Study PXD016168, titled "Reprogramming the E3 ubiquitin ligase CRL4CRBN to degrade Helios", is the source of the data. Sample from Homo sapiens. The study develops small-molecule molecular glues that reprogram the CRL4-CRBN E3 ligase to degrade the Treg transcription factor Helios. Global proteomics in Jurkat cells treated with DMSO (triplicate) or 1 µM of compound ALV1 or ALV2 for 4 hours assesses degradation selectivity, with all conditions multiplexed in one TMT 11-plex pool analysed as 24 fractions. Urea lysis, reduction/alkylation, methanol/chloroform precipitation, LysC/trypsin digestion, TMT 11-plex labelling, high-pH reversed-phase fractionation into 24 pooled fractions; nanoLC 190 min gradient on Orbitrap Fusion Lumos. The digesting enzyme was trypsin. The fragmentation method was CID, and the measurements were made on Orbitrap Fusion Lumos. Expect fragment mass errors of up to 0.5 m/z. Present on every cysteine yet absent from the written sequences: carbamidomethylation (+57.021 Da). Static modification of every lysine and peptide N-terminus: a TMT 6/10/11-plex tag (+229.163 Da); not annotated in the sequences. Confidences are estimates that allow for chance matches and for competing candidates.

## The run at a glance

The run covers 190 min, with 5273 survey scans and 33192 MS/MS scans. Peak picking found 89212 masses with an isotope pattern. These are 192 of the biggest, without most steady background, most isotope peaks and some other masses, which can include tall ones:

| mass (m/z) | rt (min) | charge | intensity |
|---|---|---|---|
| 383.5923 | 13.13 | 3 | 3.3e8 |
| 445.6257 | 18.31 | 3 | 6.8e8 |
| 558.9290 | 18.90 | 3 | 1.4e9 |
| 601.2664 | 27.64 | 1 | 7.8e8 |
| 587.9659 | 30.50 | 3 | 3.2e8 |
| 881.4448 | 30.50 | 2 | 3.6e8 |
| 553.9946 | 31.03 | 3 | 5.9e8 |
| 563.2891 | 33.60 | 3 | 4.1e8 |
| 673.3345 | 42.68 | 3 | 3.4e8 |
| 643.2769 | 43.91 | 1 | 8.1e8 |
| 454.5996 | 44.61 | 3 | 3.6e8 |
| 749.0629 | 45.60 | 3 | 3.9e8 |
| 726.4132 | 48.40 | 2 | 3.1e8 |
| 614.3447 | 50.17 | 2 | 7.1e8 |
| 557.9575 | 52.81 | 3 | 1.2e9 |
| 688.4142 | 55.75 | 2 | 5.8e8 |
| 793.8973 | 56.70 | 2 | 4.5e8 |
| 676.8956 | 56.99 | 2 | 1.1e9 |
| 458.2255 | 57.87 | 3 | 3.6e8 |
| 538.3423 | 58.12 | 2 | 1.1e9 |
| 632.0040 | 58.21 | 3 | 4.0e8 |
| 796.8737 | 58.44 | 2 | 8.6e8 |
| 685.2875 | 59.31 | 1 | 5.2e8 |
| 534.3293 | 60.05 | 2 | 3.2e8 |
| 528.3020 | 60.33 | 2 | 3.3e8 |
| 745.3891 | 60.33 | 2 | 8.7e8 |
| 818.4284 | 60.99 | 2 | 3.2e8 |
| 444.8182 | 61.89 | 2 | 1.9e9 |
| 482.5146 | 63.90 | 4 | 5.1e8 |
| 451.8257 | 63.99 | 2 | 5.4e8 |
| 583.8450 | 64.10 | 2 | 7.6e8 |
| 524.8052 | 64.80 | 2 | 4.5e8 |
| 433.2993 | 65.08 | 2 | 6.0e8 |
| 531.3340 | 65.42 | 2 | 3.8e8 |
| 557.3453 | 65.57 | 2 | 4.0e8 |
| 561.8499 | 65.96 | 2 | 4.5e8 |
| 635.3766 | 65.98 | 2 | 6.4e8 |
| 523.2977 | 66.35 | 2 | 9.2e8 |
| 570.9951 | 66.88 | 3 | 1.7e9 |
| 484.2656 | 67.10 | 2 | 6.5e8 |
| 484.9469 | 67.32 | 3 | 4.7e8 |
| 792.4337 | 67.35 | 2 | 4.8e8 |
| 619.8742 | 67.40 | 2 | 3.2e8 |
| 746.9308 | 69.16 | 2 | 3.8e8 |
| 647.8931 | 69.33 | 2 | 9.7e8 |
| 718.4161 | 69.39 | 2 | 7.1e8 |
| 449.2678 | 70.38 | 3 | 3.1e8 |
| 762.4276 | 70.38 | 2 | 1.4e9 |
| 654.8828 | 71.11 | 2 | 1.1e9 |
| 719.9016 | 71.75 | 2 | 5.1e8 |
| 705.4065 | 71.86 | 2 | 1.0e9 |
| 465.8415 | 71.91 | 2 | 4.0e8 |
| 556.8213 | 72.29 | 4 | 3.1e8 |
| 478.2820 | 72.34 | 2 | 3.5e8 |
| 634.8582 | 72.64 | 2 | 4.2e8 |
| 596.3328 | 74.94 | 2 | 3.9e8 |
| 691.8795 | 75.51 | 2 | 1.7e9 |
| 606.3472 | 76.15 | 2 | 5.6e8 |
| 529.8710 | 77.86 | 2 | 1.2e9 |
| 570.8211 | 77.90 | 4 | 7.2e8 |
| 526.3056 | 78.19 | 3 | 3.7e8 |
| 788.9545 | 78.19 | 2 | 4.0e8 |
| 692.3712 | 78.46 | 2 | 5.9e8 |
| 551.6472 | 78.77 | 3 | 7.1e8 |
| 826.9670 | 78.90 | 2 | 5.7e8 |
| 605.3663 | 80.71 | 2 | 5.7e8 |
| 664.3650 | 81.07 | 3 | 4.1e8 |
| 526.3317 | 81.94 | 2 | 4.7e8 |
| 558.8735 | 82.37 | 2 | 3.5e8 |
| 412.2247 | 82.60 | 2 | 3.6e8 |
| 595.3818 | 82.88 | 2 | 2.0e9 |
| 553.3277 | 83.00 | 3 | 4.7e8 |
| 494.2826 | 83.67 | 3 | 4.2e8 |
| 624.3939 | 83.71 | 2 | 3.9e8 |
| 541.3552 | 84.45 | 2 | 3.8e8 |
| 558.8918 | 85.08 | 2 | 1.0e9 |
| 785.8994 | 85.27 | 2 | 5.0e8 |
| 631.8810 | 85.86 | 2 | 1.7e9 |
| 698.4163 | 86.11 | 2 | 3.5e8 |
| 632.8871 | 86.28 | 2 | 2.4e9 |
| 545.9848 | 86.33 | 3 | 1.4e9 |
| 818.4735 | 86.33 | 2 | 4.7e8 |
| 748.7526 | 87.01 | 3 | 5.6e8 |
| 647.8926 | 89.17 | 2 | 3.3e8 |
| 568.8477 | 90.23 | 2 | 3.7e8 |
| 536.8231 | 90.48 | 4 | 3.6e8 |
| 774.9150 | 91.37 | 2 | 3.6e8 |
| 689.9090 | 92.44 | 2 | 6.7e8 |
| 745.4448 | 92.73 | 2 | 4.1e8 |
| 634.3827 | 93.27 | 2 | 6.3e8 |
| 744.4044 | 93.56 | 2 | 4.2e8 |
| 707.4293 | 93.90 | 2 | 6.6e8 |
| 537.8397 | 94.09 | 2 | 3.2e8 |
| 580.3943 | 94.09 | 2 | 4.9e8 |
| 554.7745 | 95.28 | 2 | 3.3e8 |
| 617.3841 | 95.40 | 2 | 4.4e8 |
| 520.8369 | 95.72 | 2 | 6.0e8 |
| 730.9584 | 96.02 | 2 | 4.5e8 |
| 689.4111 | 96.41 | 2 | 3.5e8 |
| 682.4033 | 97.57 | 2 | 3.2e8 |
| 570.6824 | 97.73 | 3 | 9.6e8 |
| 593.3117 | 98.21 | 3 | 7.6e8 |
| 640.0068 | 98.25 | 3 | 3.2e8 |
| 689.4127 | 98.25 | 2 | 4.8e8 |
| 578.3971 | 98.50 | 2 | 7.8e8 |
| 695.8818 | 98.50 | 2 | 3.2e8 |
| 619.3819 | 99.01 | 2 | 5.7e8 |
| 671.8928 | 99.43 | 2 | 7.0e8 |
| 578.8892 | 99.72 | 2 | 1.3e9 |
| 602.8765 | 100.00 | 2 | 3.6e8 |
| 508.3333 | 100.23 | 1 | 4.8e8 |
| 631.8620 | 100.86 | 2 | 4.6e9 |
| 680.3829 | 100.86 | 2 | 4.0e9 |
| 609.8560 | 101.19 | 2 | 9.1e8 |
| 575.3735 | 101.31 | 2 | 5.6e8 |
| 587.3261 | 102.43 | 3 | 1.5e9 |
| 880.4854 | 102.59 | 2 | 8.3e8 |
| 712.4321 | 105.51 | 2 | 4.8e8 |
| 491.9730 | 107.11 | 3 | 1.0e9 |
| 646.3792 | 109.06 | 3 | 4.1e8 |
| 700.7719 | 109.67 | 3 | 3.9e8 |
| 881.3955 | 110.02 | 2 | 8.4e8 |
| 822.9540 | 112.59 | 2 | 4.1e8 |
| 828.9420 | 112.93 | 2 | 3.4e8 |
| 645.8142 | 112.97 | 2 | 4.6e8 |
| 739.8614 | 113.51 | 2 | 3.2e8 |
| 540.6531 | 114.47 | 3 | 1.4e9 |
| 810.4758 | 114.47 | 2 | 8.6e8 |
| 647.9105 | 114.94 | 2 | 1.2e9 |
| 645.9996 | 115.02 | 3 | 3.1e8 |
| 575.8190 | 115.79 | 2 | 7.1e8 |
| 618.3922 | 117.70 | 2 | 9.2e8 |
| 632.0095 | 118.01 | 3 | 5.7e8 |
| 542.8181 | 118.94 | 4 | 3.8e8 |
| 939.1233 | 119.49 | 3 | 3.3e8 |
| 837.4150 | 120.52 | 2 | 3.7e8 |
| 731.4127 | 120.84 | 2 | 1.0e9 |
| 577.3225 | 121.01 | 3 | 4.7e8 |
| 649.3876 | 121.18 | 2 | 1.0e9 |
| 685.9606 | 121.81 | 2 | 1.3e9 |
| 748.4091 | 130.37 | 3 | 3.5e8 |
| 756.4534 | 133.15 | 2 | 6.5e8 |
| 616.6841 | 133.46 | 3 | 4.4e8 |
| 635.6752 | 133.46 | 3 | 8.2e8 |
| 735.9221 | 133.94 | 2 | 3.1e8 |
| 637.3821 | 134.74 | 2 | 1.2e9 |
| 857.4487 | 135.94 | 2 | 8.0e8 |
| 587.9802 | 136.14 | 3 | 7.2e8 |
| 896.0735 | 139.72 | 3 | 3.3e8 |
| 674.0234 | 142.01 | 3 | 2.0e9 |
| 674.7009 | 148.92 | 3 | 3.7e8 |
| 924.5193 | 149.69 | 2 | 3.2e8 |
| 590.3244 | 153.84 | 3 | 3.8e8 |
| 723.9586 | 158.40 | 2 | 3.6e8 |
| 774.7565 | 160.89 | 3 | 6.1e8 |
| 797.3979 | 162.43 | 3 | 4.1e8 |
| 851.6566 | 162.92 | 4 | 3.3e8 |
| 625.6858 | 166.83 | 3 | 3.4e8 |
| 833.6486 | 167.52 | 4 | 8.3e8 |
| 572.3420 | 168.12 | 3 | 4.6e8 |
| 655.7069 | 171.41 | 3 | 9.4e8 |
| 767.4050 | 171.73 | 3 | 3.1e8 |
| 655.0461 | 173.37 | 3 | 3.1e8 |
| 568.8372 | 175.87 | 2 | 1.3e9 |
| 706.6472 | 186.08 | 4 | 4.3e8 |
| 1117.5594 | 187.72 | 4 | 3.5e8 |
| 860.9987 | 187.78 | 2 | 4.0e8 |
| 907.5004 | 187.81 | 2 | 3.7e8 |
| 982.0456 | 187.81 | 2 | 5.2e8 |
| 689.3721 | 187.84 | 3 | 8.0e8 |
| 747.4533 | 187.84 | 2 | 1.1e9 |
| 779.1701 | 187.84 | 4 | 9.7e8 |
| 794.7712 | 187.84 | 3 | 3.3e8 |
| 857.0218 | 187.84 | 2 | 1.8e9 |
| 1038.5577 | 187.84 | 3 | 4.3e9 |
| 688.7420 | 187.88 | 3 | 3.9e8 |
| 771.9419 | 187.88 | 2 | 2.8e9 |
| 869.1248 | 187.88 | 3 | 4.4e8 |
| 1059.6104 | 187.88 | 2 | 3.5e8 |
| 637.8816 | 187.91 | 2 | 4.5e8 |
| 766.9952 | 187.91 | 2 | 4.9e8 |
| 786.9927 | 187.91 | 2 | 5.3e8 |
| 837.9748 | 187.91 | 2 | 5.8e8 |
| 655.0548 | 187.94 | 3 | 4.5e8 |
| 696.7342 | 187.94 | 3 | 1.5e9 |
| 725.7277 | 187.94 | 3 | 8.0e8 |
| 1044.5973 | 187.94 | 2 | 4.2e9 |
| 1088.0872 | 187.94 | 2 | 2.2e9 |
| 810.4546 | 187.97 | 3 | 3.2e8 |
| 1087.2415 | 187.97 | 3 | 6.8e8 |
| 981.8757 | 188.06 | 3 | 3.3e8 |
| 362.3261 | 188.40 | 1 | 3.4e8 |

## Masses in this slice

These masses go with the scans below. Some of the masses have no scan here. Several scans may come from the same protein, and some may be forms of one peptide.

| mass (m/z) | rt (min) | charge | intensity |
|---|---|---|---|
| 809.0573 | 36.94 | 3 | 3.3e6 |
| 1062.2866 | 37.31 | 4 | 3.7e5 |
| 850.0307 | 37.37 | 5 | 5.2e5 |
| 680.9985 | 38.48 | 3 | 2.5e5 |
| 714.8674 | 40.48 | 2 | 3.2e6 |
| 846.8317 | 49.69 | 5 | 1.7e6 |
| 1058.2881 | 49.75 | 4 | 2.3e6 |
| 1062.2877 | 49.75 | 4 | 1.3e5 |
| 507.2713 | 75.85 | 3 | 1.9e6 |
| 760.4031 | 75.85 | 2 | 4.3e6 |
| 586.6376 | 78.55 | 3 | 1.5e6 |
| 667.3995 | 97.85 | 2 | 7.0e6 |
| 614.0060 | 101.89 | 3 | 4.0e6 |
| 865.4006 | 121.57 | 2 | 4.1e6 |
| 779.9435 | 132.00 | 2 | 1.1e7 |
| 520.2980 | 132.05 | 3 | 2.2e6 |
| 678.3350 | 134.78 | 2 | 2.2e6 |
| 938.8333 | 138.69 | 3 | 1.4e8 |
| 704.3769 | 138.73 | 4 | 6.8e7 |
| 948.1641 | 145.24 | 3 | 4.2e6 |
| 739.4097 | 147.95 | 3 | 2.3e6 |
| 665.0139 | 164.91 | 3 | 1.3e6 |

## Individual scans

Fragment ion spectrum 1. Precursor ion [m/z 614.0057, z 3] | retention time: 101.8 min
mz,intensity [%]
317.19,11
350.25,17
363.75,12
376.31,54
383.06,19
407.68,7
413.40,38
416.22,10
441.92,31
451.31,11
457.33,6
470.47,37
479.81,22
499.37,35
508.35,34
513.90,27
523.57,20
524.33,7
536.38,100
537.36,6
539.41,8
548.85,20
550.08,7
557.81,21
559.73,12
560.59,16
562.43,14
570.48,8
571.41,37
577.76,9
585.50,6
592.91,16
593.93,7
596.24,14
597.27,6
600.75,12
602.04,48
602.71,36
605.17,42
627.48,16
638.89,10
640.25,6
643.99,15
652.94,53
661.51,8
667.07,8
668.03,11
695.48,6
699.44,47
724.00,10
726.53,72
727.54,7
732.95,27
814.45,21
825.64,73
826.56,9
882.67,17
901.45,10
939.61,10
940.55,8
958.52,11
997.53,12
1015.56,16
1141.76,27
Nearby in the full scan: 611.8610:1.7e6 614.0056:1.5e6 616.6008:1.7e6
Interpretation: VQIGVVGGSDYCK (prob. 0.99)
Assignments:
350.25 y3++
376.31 y1
407.68 y4++
413.40 b6++
441.92 b7++
451.31 y5++
457.33 b2
470.47 b8++
479.81 y6++
508.35 y7++
513.90 b9++
536.38 y2
537.36 y2 iso1
548.85 y8-H2O++
557.81 y8++
562.43 b10-H2O++
570.48 b3
571.41 b10++
627.48 b4
643.99 b11-H2O++
652.94 b11++
699.44 y3
724.00 b12-H2O++
726.53 b5
727.54 b5 iso1
732.95 b12++
814.45 y4
825.64 b6
826.56 b6 iso1
882.67 b7
901.45 y5
939.61 b8
958.52 y6
997.53 y7-H2O
1015.56 y7
1141.76 b10

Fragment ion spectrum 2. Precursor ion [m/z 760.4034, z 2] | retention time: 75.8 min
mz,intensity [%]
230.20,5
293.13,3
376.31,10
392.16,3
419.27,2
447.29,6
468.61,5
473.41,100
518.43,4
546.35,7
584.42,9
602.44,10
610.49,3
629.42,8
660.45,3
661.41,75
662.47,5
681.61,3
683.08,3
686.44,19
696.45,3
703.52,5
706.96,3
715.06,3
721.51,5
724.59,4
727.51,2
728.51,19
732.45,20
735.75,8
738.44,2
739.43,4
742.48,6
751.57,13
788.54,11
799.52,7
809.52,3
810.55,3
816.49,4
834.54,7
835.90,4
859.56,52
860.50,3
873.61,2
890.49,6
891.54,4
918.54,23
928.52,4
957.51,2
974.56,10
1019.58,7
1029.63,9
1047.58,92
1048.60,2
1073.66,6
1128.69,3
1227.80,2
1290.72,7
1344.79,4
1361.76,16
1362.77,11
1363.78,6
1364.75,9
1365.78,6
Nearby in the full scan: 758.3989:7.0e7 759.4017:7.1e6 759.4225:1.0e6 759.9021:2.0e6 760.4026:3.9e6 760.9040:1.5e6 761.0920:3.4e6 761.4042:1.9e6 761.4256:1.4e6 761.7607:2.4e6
Interpretation: GCVDAWEPK (prob. 0.99)
Assignments:
376.31 y1
419.27 a2
447.29 b2
473.41 y2
518.43 a3
546.35 b3
584.42 y3-H2O
602.44 y3
661.41 b4
662.47 b4 iso1
732.45 b5
751.57 prec-H2O++
788.54 y4
859.56 y5
860.50 y5 iso1
890.49 a6
918.54 b6
957.51 y6-NH3
974.56 y6
1019.58 a7
1029.63 b7-H2O
1047.58 b7
1048.60 b7 iso1
1073.66 y7

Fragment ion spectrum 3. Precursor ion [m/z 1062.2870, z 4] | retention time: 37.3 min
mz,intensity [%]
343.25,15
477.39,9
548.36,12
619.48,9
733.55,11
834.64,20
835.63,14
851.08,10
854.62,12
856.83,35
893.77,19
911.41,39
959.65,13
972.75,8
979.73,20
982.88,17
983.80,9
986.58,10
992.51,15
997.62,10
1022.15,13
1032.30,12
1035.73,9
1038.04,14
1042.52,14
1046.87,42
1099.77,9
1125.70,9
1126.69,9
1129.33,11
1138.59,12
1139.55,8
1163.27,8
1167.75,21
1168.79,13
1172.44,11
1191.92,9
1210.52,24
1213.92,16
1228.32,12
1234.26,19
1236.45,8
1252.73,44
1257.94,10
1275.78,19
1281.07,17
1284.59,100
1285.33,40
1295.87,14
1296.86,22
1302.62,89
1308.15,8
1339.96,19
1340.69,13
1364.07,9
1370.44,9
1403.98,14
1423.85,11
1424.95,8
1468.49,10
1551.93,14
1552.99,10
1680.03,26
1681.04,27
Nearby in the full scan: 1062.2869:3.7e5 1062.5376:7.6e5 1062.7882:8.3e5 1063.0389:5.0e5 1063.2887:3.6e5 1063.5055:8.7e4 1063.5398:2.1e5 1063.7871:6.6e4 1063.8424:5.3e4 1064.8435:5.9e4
Interpretation: IPQGTQQGQQQQQPQQQQHPSQHVM[+15.9949]QYTNAATK (prob. 0.99)
Assignments:
343.25 b1
477.39 y2
548.36 y3
619.48 y4
733.55 y5
834.64 y6
854.62 b6
856.83 y20+++
911.41 y14++
979.73 y15++ or y7-H2O
992.51 b24+++
997.62 y7
1125.70 y8
1138.59 b27+++
1167.75 b9
1168.79 b9 iso1
1213.92 b19++
1284.59 y20++
1295.87 b10
1296.86 b21-H2O++
1423.85 b11
1424.95 b11 iso1
1551.93 b12
1552.99 b12 iso1
1680.03 b13
1681.04 b13 iso1

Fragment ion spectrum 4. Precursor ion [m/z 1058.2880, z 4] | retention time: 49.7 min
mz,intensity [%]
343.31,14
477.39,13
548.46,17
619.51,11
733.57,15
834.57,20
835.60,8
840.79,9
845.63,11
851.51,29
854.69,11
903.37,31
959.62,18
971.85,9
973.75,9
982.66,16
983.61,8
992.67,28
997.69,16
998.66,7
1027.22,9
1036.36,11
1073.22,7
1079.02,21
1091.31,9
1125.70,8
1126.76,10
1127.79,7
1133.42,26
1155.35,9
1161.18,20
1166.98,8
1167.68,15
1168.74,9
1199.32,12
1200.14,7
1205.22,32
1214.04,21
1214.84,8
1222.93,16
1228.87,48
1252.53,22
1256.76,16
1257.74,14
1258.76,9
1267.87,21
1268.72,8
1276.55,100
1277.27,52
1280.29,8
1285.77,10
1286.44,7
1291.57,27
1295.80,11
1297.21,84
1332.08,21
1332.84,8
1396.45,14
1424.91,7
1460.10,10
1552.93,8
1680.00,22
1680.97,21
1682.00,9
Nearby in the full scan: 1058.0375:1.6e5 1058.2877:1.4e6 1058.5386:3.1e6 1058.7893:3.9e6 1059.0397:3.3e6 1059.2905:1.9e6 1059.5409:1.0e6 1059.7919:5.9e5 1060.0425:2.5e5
Relative to scan 3, the neutral mass is about 16.00 Da lighter. The peaks in common include scan 3's b19++, y2, y3, y4, y5, y6, y7 and y8. Shifted by that mass, divided by the ion's charge: that scan's y14++ to 903.37, y20++ to 1276.55, y20+++ to 851.51.
Interpretation: IPQGTQQGQQQQQPQQQQHPSQHVMQYTNAATK (prob. 0.99)
Assignments:
343.31 b1
477.39 y2
548.46 y3
619.51 y4
733.57 y5
834.57 y6
835.60 y6 iso1
851.51 y20+++
854.69 y13++ or b6
903.37 y14++
971.85 y15++
982.66 b7
983.61 b7 iso1
997.69 y7
998.66 y7 iso1
1125.70 y8
1166.98 b28+++
1167.68 b9
1168.74 b9 iso1
1214.04 b19++
1256.76 y9
1257.74 y9 iso1
1276.55 y20++
1285.77 b32+++
1295.80 b10
1680.00 b13
1680.97 b13 iso1

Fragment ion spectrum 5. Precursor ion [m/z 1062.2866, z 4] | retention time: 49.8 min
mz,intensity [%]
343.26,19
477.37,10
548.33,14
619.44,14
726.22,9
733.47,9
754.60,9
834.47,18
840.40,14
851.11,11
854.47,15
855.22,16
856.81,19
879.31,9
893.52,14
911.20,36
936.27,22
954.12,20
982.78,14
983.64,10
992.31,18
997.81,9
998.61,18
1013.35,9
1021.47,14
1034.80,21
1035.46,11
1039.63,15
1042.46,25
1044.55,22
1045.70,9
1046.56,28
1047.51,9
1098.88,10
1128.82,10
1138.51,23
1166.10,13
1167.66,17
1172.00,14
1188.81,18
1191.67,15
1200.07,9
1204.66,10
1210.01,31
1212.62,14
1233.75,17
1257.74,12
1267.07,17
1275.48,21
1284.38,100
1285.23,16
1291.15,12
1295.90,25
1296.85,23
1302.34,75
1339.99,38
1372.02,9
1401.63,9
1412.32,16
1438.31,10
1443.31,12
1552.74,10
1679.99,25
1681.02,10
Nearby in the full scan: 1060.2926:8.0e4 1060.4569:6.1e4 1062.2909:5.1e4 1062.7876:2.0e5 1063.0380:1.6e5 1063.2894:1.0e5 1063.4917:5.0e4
The same precursor as scan 3, but 13 min later. Shared peaks include scan 3's b27+++, y2, y3, y4, y5, y6, y14++ and y20++.
Interpretation: IPQGTQQGQQQQQPQQQQHPSQHVM[+15.9949]QYTNAATK (prob. 0.99)
Assignments:
343.26 b1
477.37 y2
548.33 y3
619.44 y4
733.47 y5
834.47 y6
854.47 b6
911.20 y14++
1039.63 b8
1138.51 b27+++
1167.66 b9
1172.00 y18++ or b28+++
1210.01 b29+++
1284.38 y20++
1302.34 y32+++
1412.32 y22++
1438.31 b23++
1679.99 b13
1681.02 b13 iso1

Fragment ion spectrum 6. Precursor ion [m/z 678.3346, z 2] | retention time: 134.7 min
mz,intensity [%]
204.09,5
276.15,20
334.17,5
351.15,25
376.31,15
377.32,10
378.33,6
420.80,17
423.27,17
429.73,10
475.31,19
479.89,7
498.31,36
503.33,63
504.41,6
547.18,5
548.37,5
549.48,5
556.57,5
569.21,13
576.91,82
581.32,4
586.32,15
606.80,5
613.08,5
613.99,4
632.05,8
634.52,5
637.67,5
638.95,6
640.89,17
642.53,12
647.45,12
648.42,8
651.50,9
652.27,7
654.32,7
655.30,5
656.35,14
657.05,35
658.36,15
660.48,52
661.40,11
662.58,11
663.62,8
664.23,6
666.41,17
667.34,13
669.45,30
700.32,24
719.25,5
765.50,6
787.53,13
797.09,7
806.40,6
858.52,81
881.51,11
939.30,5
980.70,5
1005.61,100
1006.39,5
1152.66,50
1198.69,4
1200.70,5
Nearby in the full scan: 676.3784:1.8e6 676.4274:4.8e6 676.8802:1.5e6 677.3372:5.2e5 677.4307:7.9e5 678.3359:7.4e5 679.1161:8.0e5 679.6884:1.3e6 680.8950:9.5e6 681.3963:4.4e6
Interpretation: MNPQSAFFQG (prob. 0.99)
Assignments:
204.09 y2
334.17 y3-NH3
351.15 y3
475.31 b2
498.31 y4
569.21 y5
656.35 y6
669.45 prec-H2O++
700.32 b4
787.53 b5
858.52 b6
881.51 y8
1005.61 b7
1152.66 b8

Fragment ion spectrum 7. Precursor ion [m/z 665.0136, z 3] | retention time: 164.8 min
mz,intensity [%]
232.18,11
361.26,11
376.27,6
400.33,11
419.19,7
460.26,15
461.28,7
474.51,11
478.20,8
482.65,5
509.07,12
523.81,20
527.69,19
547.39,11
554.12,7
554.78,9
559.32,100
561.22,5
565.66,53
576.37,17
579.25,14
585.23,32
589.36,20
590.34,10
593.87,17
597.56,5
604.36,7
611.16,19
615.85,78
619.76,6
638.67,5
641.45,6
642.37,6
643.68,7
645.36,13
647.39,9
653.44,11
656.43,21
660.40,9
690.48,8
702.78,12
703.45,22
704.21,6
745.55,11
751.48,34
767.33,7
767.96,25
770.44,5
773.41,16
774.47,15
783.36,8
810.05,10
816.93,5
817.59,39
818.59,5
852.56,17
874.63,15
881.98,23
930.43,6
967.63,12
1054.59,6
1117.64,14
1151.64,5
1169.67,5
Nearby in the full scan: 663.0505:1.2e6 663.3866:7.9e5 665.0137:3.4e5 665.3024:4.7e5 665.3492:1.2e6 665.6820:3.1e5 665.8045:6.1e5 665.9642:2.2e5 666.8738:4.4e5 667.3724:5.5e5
Interpretation: SPLYQECILAEVEGR (prob. 0.90)
Assignments:
232.18 y2
361.26 y3
460.26 y4
474.51 b6++
523.81 y9++
589.36 y5
590.34 y5 iso1
611.16 b8++
660.40 y6
690.48 b4
702.78 b10++
767.33 b11++
773.41 y7
816.93 b12++
930.43 b6-NH3

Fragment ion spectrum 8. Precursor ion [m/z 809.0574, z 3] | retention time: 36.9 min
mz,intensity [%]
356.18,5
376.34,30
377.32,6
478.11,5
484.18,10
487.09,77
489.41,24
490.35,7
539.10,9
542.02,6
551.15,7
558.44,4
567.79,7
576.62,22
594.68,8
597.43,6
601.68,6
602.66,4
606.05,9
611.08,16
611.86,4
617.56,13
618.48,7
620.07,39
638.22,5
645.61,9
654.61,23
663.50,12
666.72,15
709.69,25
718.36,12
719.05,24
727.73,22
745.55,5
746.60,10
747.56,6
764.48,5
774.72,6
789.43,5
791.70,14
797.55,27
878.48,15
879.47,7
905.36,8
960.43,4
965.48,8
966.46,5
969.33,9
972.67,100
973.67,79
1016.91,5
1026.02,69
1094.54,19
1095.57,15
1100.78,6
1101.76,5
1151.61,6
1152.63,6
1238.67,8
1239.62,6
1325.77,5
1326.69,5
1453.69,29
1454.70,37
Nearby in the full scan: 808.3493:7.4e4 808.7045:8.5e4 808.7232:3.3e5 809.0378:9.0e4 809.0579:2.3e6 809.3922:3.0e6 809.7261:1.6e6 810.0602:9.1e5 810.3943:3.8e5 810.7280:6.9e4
Interpretation: ADSCTNSEGSSQPEEQLK (prob. 0.99)
Assignments:
376.34 y1
377.32 y1 iso1
487.09 y6++
489.41 y2
490.35 y2 iso1
576.62 b9++
611.08 b10-H2O++
617.56 y3
618.48 y3 iso1
620.07 b10++
638.22 y9++
654.61 b11-H2O++
663.50 b11++ or b4
666.72 y10++
718.36 b12-H2O++
727.73 b12++
746.60 y4
747.56 y4 iso1
764.48 b5
774.72 y12++
878.48 b6
879.47 b6 iso1
965.48 b7
966.46 b7 iso1
969.33 b16++
972.67 y6
973.67 y6 iso1
1094.54 b8
1095.57 b8 iso1
1100.78 y7
1151.61 b9
1152.63 b9 iso1
1238.67 b10
1239.62 b10 iso1
1325.77 b11
1453.69 b12

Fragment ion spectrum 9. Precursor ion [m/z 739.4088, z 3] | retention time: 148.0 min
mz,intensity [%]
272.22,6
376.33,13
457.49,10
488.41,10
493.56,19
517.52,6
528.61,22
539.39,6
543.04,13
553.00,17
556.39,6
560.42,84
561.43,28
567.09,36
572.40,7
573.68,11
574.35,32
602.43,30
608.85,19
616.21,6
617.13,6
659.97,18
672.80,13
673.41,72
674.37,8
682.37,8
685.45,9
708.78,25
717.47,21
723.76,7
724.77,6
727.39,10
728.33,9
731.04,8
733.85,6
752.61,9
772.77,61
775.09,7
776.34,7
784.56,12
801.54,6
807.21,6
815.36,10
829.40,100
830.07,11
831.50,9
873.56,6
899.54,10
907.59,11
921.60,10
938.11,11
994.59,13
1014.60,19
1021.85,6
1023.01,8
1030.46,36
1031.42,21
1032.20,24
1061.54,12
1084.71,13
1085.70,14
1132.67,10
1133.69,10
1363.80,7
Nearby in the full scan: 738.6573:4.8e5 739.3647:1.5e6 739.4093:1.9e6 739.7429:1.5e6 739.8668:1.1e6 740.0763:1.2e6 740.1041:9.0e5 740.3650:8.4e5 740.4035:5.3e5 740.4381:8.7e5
Interpretation: LTEFHGAFPDAQLPSK (prob. 0.99)
Assignments:
376.33 y1
493.56 b7++
543.04 y8++
560.42 y3
561.43 y3 iso1
567.09 b8++
616.21 y9++
672.80 b10++
673.41 y4
674.37 y4 iso1
708.78 b11++
772.77 b12++
784.56 y5-NH3
801.54 y5
829.40 b13++
1084.71 y8
1132.67 b8

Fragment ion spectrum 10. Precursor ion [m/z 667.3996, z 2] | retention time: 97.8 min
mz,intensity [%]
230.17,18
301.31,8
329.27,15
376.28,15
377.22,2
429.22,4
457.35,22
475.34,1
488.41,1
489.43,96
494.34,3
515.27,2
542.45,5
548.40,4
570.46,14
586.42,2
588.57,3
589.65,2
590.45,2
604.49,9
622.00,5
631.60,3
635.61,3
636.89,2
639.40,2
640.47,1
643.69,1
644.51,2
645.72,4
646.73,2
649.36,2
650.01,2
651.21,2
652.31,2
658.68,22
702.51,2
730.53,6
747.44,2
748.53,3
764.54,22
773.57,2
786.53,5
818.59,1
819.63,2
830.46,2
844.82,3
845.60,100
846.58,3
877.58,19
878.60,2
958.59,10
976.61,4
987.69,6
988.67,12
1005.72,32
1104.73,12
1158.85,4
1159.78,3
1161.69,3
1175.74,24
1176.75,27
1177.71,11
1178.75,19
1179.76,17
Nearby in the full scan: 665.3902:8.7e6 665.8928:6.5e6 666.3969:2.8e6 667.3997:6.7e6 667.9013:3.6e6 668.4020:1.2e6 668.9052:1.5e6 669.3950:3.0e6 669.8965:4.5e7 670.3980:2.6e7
Interpretation: VQLCDLK (prob. 0.99)
Assignments:
301.31 a1
329.27 b1
376.28 y1
377.22 y1 iso1
429.22 a2
457.35 b2
489.43 y2
494.34 y6-H2O++
542.45 a3
570.46 b3
604.49 y3
658.68 prec-H2O++
702.51 a4
730.53 b4
747.44 y4-NH3
764.54 y4
845.60 b5
846.58 b5 iso1
877.58 y5
878.60 y5 iso1
958.59 b6
987.69 y6-H2O
988.67 y6-NH3
1005.72 y6

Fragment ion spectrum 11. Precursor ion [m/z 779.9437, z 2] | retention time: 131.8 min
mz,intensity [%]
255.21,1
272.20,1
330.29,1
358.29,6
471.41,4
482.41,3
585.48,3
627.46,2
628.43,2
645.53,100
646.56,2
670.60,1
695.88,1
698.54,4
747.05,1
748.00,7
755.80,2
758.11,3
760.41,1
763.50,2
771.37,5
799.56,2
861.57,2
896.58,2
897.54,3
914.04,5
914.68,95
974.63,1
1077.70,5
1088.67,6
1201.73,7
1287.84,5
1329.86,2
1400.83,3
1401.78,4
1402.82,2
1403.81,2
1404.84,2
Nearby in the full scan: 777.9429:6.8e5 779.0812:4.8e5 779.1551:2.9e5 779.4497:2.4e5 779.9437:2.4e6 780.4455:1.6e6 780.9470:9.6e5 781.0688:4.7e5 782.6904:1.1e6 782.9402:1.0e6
Interpretation: QINLTDYPIPR (prob. 0.99)
Assignments:
255.21 y2-NH3
272.20 y2
330.29 a1
358.29 b1
471.41 b2
482.41 y4
585.48 b3
627.46 y5-H2O
645.53 y5
646.56 y5 iso1
698.54 b4
799.56 b5
861.57 y7
896.58 b6-H2O
897.54 b6-NH3
914.68 b6
1077.70 b7
1088.67 y9
1201.73 y10
1287.84 b9

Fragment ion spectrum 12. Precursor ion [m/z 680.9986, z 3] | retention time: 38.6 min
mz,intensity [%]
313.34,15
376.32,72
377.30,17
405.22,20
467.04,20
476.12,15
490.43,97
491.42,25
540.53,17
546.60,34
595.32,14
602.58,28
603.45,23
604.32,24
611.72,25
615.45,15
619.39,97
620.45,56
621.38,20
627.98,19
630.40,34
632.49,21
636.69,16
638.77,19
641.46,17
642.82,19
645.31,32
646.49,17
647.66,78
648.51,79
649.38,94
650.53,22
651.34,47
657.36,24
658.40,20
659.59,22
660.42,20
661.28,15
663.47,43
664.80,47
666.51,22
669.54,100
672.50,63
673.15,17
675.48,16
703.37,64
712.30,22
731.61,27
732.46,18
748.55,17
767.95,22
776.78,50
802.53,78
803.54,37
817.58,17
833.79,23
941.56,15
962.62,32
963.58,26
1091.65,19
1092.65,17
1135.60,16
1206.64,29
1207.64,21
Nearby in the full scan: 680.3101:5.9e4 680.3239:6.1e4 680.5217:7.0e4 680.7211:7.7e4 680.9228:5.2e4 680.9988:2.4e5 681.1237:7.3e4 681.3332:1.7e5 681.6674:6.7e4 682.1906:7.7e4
Interpretation: ALSETACEDSEENK (prob. 0.99)
Assignments:
376.32 y1
377.30 y1 iso1
490.43 y2
491.42 y2 iso1
540.53 y7++
546.60 b8++
619.39 y3
630.40 b4
647.66 b10++
731.61 b5
748.55 y4
776.78 b12++
802.53 b6
803.54 b6 iso1
962.62 b7
1091.65 b8
1206.64 b9
1207.64 b9 iso1

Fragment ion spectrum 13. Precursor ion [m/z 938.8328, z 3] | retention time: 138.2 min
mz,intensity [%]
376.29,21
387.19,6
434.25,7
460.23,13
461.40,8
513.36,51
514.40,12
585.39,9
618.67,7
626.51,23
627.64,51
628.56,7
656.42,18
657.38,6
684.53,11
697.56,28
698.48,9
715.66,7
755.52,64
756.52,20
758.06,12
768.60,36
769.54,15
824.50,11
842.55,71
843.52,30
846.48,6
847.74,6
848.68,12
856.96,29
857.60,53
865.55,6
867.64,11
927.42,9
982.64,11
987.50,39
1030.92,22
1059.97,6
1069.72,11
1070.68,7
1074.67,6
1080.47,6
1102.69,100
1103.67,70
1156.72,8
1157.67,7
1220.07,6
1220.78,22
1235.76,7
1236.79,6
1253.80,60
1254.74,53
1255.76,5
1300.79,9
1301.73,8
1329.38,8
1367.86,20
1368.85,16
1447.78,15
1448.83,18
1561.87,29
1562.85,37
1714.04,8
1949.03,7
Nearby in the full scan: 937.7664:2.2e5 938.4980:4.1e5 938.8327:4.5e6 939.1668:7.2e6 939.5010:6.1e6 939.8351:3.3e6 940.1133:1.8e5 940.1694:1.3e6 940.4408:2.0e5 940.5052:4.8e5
Interpretation: GGPGSAVSPYPTFNPSSDVAALHK (prob. 0.99)
Assignments:
376.29 y1
434.25 y6++
513.36 y2
514.40 y2 iso1
585.39 b5
626.51 y3
627.64 y10++
656.42 b6
657.38 b6 iso1
684.53 y11++
697.56 y4
698.48 y4 iso1
715.66 b13-H2O++
755.52 b7
756.52 b7 iso1
758.06 y12++
768.60 y5
769.54 y5 iso1
824.50 b8-H2O
842.55 b8
843.52 b8 iso1
856.96 y14++
867.64 y6
982.64 y7
987.50 y16++
1030.92 y17++
1069.72 y8
1070.68 y8 iso1
1074.67 a10
1080.47 y18++
1102.69 b10
1103.67 b10 iso1
1156.72 y9
1157.67 y9 iso1
1220.07 b23++
1235.76 y10-H2O
1253.80 y10
1254.74 y10 iso1
1300.79 b12
1301.73 b12 iso1
1367.86 y11
1368.85 y11 iso1
1447.78 b13
1561.87 b14

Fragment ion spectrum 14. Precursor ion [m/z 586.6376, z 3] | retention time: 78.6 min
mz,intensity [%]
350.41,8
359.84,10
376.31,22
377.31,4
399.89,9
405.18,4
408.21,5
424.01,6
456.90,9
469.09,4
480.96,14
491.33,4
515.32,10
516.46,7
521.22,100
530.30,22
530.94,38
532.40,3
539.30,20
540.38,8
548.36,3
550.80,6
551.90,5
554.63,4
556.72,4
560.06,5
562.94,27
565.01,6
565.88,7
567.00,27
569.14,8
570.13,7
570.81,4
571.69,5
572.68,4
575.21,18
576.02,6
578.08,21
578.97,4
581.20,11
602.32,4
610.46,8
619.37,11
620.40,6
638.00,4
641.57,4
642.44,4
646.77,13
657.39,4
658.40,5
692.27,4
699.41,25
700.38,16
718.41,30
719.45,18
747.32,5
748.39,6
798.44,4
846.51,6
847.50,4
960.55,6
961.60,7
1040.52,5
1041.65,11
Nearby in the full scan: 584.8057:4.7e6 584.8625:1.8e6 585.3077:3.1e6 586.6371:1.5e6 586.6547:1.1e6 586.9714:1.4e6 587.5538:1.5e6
Interpretation: AMEGEVNVCYK (prob. 0.99)
Assignments:
350.41 y3++
376.31 y1
377.31 y1 iso1
399.89 y4++
456.90 y5++
480.96 b7++
521.22 b8-H2O++ or y2-H2O
530.30 b8++
539.30 y2
540.38 y2 iso1
570.81 y7++
699.41 y3
747.32 b5
798.44 y4
846.51 b6
847.50 b6 iso1
960.55 b7
1041.65 b8-H2O

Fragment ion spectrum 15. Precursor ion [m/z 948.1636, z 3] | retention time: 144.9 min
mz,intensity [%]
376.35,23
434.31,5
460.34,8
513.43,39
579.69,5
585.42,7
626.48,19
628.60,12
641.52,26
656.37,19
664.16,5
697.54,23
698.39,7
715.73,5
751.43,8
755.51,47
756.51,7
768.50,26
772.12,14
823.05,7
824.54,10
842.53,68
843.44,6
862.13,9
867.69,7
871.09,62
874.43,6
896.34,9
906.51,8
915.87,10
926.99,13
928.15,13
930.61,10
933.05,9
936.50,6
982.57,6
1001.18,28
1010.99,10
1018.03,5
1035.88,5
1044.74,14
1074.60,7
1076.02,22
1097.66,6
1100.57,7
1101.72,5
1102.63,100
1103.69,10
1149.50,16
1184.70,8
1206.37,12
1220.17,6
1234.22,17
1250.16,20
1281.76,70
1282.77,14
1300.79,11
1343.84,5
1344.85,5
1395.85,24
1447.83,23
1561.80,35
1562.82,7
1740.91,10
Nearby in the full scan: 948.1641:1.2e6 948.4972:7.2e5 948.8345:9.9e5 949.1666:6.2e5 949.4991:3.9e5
Compared with scan 13, the neutral mass is about 27.99 Da heavier. Shared peaks include that scan's y1, y2, y3, y4, y5, y6, y6++ and y7. Moved by the same mass, divided by the ion's charge: that scan's b23++ to 1234.22, y8 to 1097.66, y9 to 1184.70, y10 to 1281.76, y10++ to 641.52.
Interpretation: GGPGSAVSPYPTFNPSS[+27.9949]DVAALHK (prob. 0.75); or GGPGSAVSPYPTFNPS[+27.9949]SDVAALHK (prob. 0.10)
The doubt is over which residue is modified.
Assignments (top candidate):
376.35 y1
434.31 y6++
513.43 y2
585.42 b5
626.48 y3
641.52 y10++
656.37 b6
697.54 y4
755.51 b7
756.51 b7 iso1
768.50 y5
772.12 y12++
824.54 b8-H2O
842.53 b8
843.44 b8 iso1
862.13 y14-H2O++
867.69 y6
871.09 y14++
982.57 y7
1001.18 y16++
1044.74 y17++
1074.60 a10
1097.66 y8
1102.63 b10
1103.69 b10 iso1
1184.70 y9
1234.22 b23++
1250.16 y22++
1281.76 y10
1300.79 b12
1395.85 y11
1447.83 b13
1561.80 b14
1562.82 b14 iso1
1740.91 y14

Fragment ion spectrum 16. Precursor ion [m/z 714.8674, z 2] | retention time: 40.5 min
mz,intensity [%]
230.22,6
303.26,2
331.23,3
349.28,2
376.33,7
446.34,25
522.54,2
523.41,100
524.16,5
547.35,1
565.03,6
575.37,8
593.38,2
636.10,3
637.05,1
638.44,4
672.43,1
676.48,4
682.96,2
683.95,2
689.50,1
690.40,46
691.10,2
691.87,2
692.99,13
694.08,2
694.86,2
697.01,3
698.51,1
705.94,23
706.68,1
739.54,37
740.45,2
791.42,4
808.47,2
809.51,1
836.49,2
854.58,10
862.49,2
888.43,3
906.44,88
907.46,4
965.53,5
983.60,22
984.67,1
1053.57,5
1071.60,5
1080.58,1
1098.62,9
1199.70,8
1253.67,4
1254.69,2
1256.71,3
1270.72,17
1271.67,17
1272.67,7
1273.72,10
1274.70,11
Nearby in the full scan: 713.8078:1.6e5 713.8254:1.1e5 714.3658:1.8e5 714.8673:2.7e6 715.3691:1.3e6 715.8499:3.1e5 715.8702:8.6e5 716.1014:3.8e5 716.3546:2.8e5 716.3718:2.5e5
Interpretation: TDEDTDFK (prob. 0.99)
Assignments:
303.26 a1
331.23 b1
376.33 y1
446.34 b2
523.41 y2
547.35 a3
575.37 b3
638.44 y3
672.43 b4-H2O
690.40 b4
705.94 prec-H2O++
739.54 y4
740.45 y4 iso1
791.42 b5
854.58 y5
888.43 b6-H2O
906.44 b6
907.46 b6 iso1
965.53 y6-H2O
983.60 y6
984.67 y6 iso1
1053.57 b7
1098.62 y7

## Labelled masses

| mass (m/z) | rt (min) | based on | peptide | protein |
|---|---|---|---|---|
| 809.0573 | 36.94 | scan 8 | ADSCTNSEGSSQPEEQLK | TCF20 |
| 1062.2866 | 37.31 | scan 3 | IPQGTQQGQQQQQPQQQQHPSQHVM[+15.9949]QYTNAATK | TCF20 |
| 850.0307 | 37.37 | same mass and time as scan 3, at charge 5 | IPQGTQQGQQQQQPQQQQHPSQHVM[+15.9949]QYTNAATK | TCF20 |
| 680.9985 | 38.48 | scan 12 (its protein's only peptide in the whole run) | ALSETACEDSEENK | LRRC8D (rests on one peptide) |
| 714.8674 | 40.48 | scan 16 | TDEDTDFK | ITSN2 |
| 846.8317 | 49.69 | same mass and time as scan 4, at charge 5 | IPQGTQQGQQQQQPQQQQHPSQHVMQYTNAATK | TCF20 |
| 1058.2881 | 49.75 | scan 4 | IPQGTQQGQQQQQPQQQQHPSQHVMQYTNAATK | TCF20 |
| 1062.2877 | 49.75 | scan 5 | IPQGTQQGQQQQQPQQQQHPSQHVM[+15.9949]QYTNAATK | TCF20 |
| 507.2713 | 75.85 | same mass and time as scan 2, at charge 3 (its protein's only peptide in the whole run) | GCVDAWEPK | MRM3 (rests on one peptide) |
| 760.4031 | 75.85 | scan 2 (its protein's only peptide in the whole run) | GCVDAWEPK | MRM3 (rests on one peptide) |
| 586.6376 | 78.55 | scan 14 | AMEGEVNVCYK | THOC5 |
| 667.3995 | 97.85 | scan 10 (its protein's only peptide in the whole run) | VQLCDLK | ERCC8 (rests on one peptide) |
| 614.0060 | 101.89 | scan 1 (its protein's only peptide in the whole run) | VQIGVVGGSDYCK | PMM1 (rests on one peptide) |
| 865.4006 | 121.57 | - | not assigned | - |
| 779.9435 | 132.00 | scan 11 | QINLTDYPIPR | TCF20 |
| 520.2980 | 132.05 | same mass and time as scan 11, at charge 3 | QINLTDYPIPR | TCF20 |
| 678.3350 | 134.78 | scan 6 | MNPQSAFFQG | SCP2 |
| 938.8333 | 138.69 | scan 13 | GGPGSAVSPYPTFNPSSDVAALHK | ANXA1 |
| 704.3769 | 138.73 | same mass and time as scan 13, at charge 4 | GGPGSAVSPYPTFNPSSDVAALHK | ANXA1 |
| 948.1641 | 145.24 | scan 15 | GGPGSAVSPYPTFNPSS[+27.9949]DVAALHK (site uncertain) | ANXA1 |
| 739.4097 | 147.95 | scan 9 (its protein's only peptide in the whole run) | LTEFHGAFPDAQLPSK | SNX14 (rests on one peptide) |
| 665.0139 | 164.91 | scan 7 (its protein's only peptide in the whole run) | SPLYQECILAEVEGR | RGS12 (rests on one peptide) |

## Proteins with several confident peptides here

- Scans 3, 4, 5, 8 and 11: 3 peptides of Transcription factor 20 (TCF20, Q9UGU0). These scans cover residues 305-337, 495-512 and 833-843 of its 1960 residues.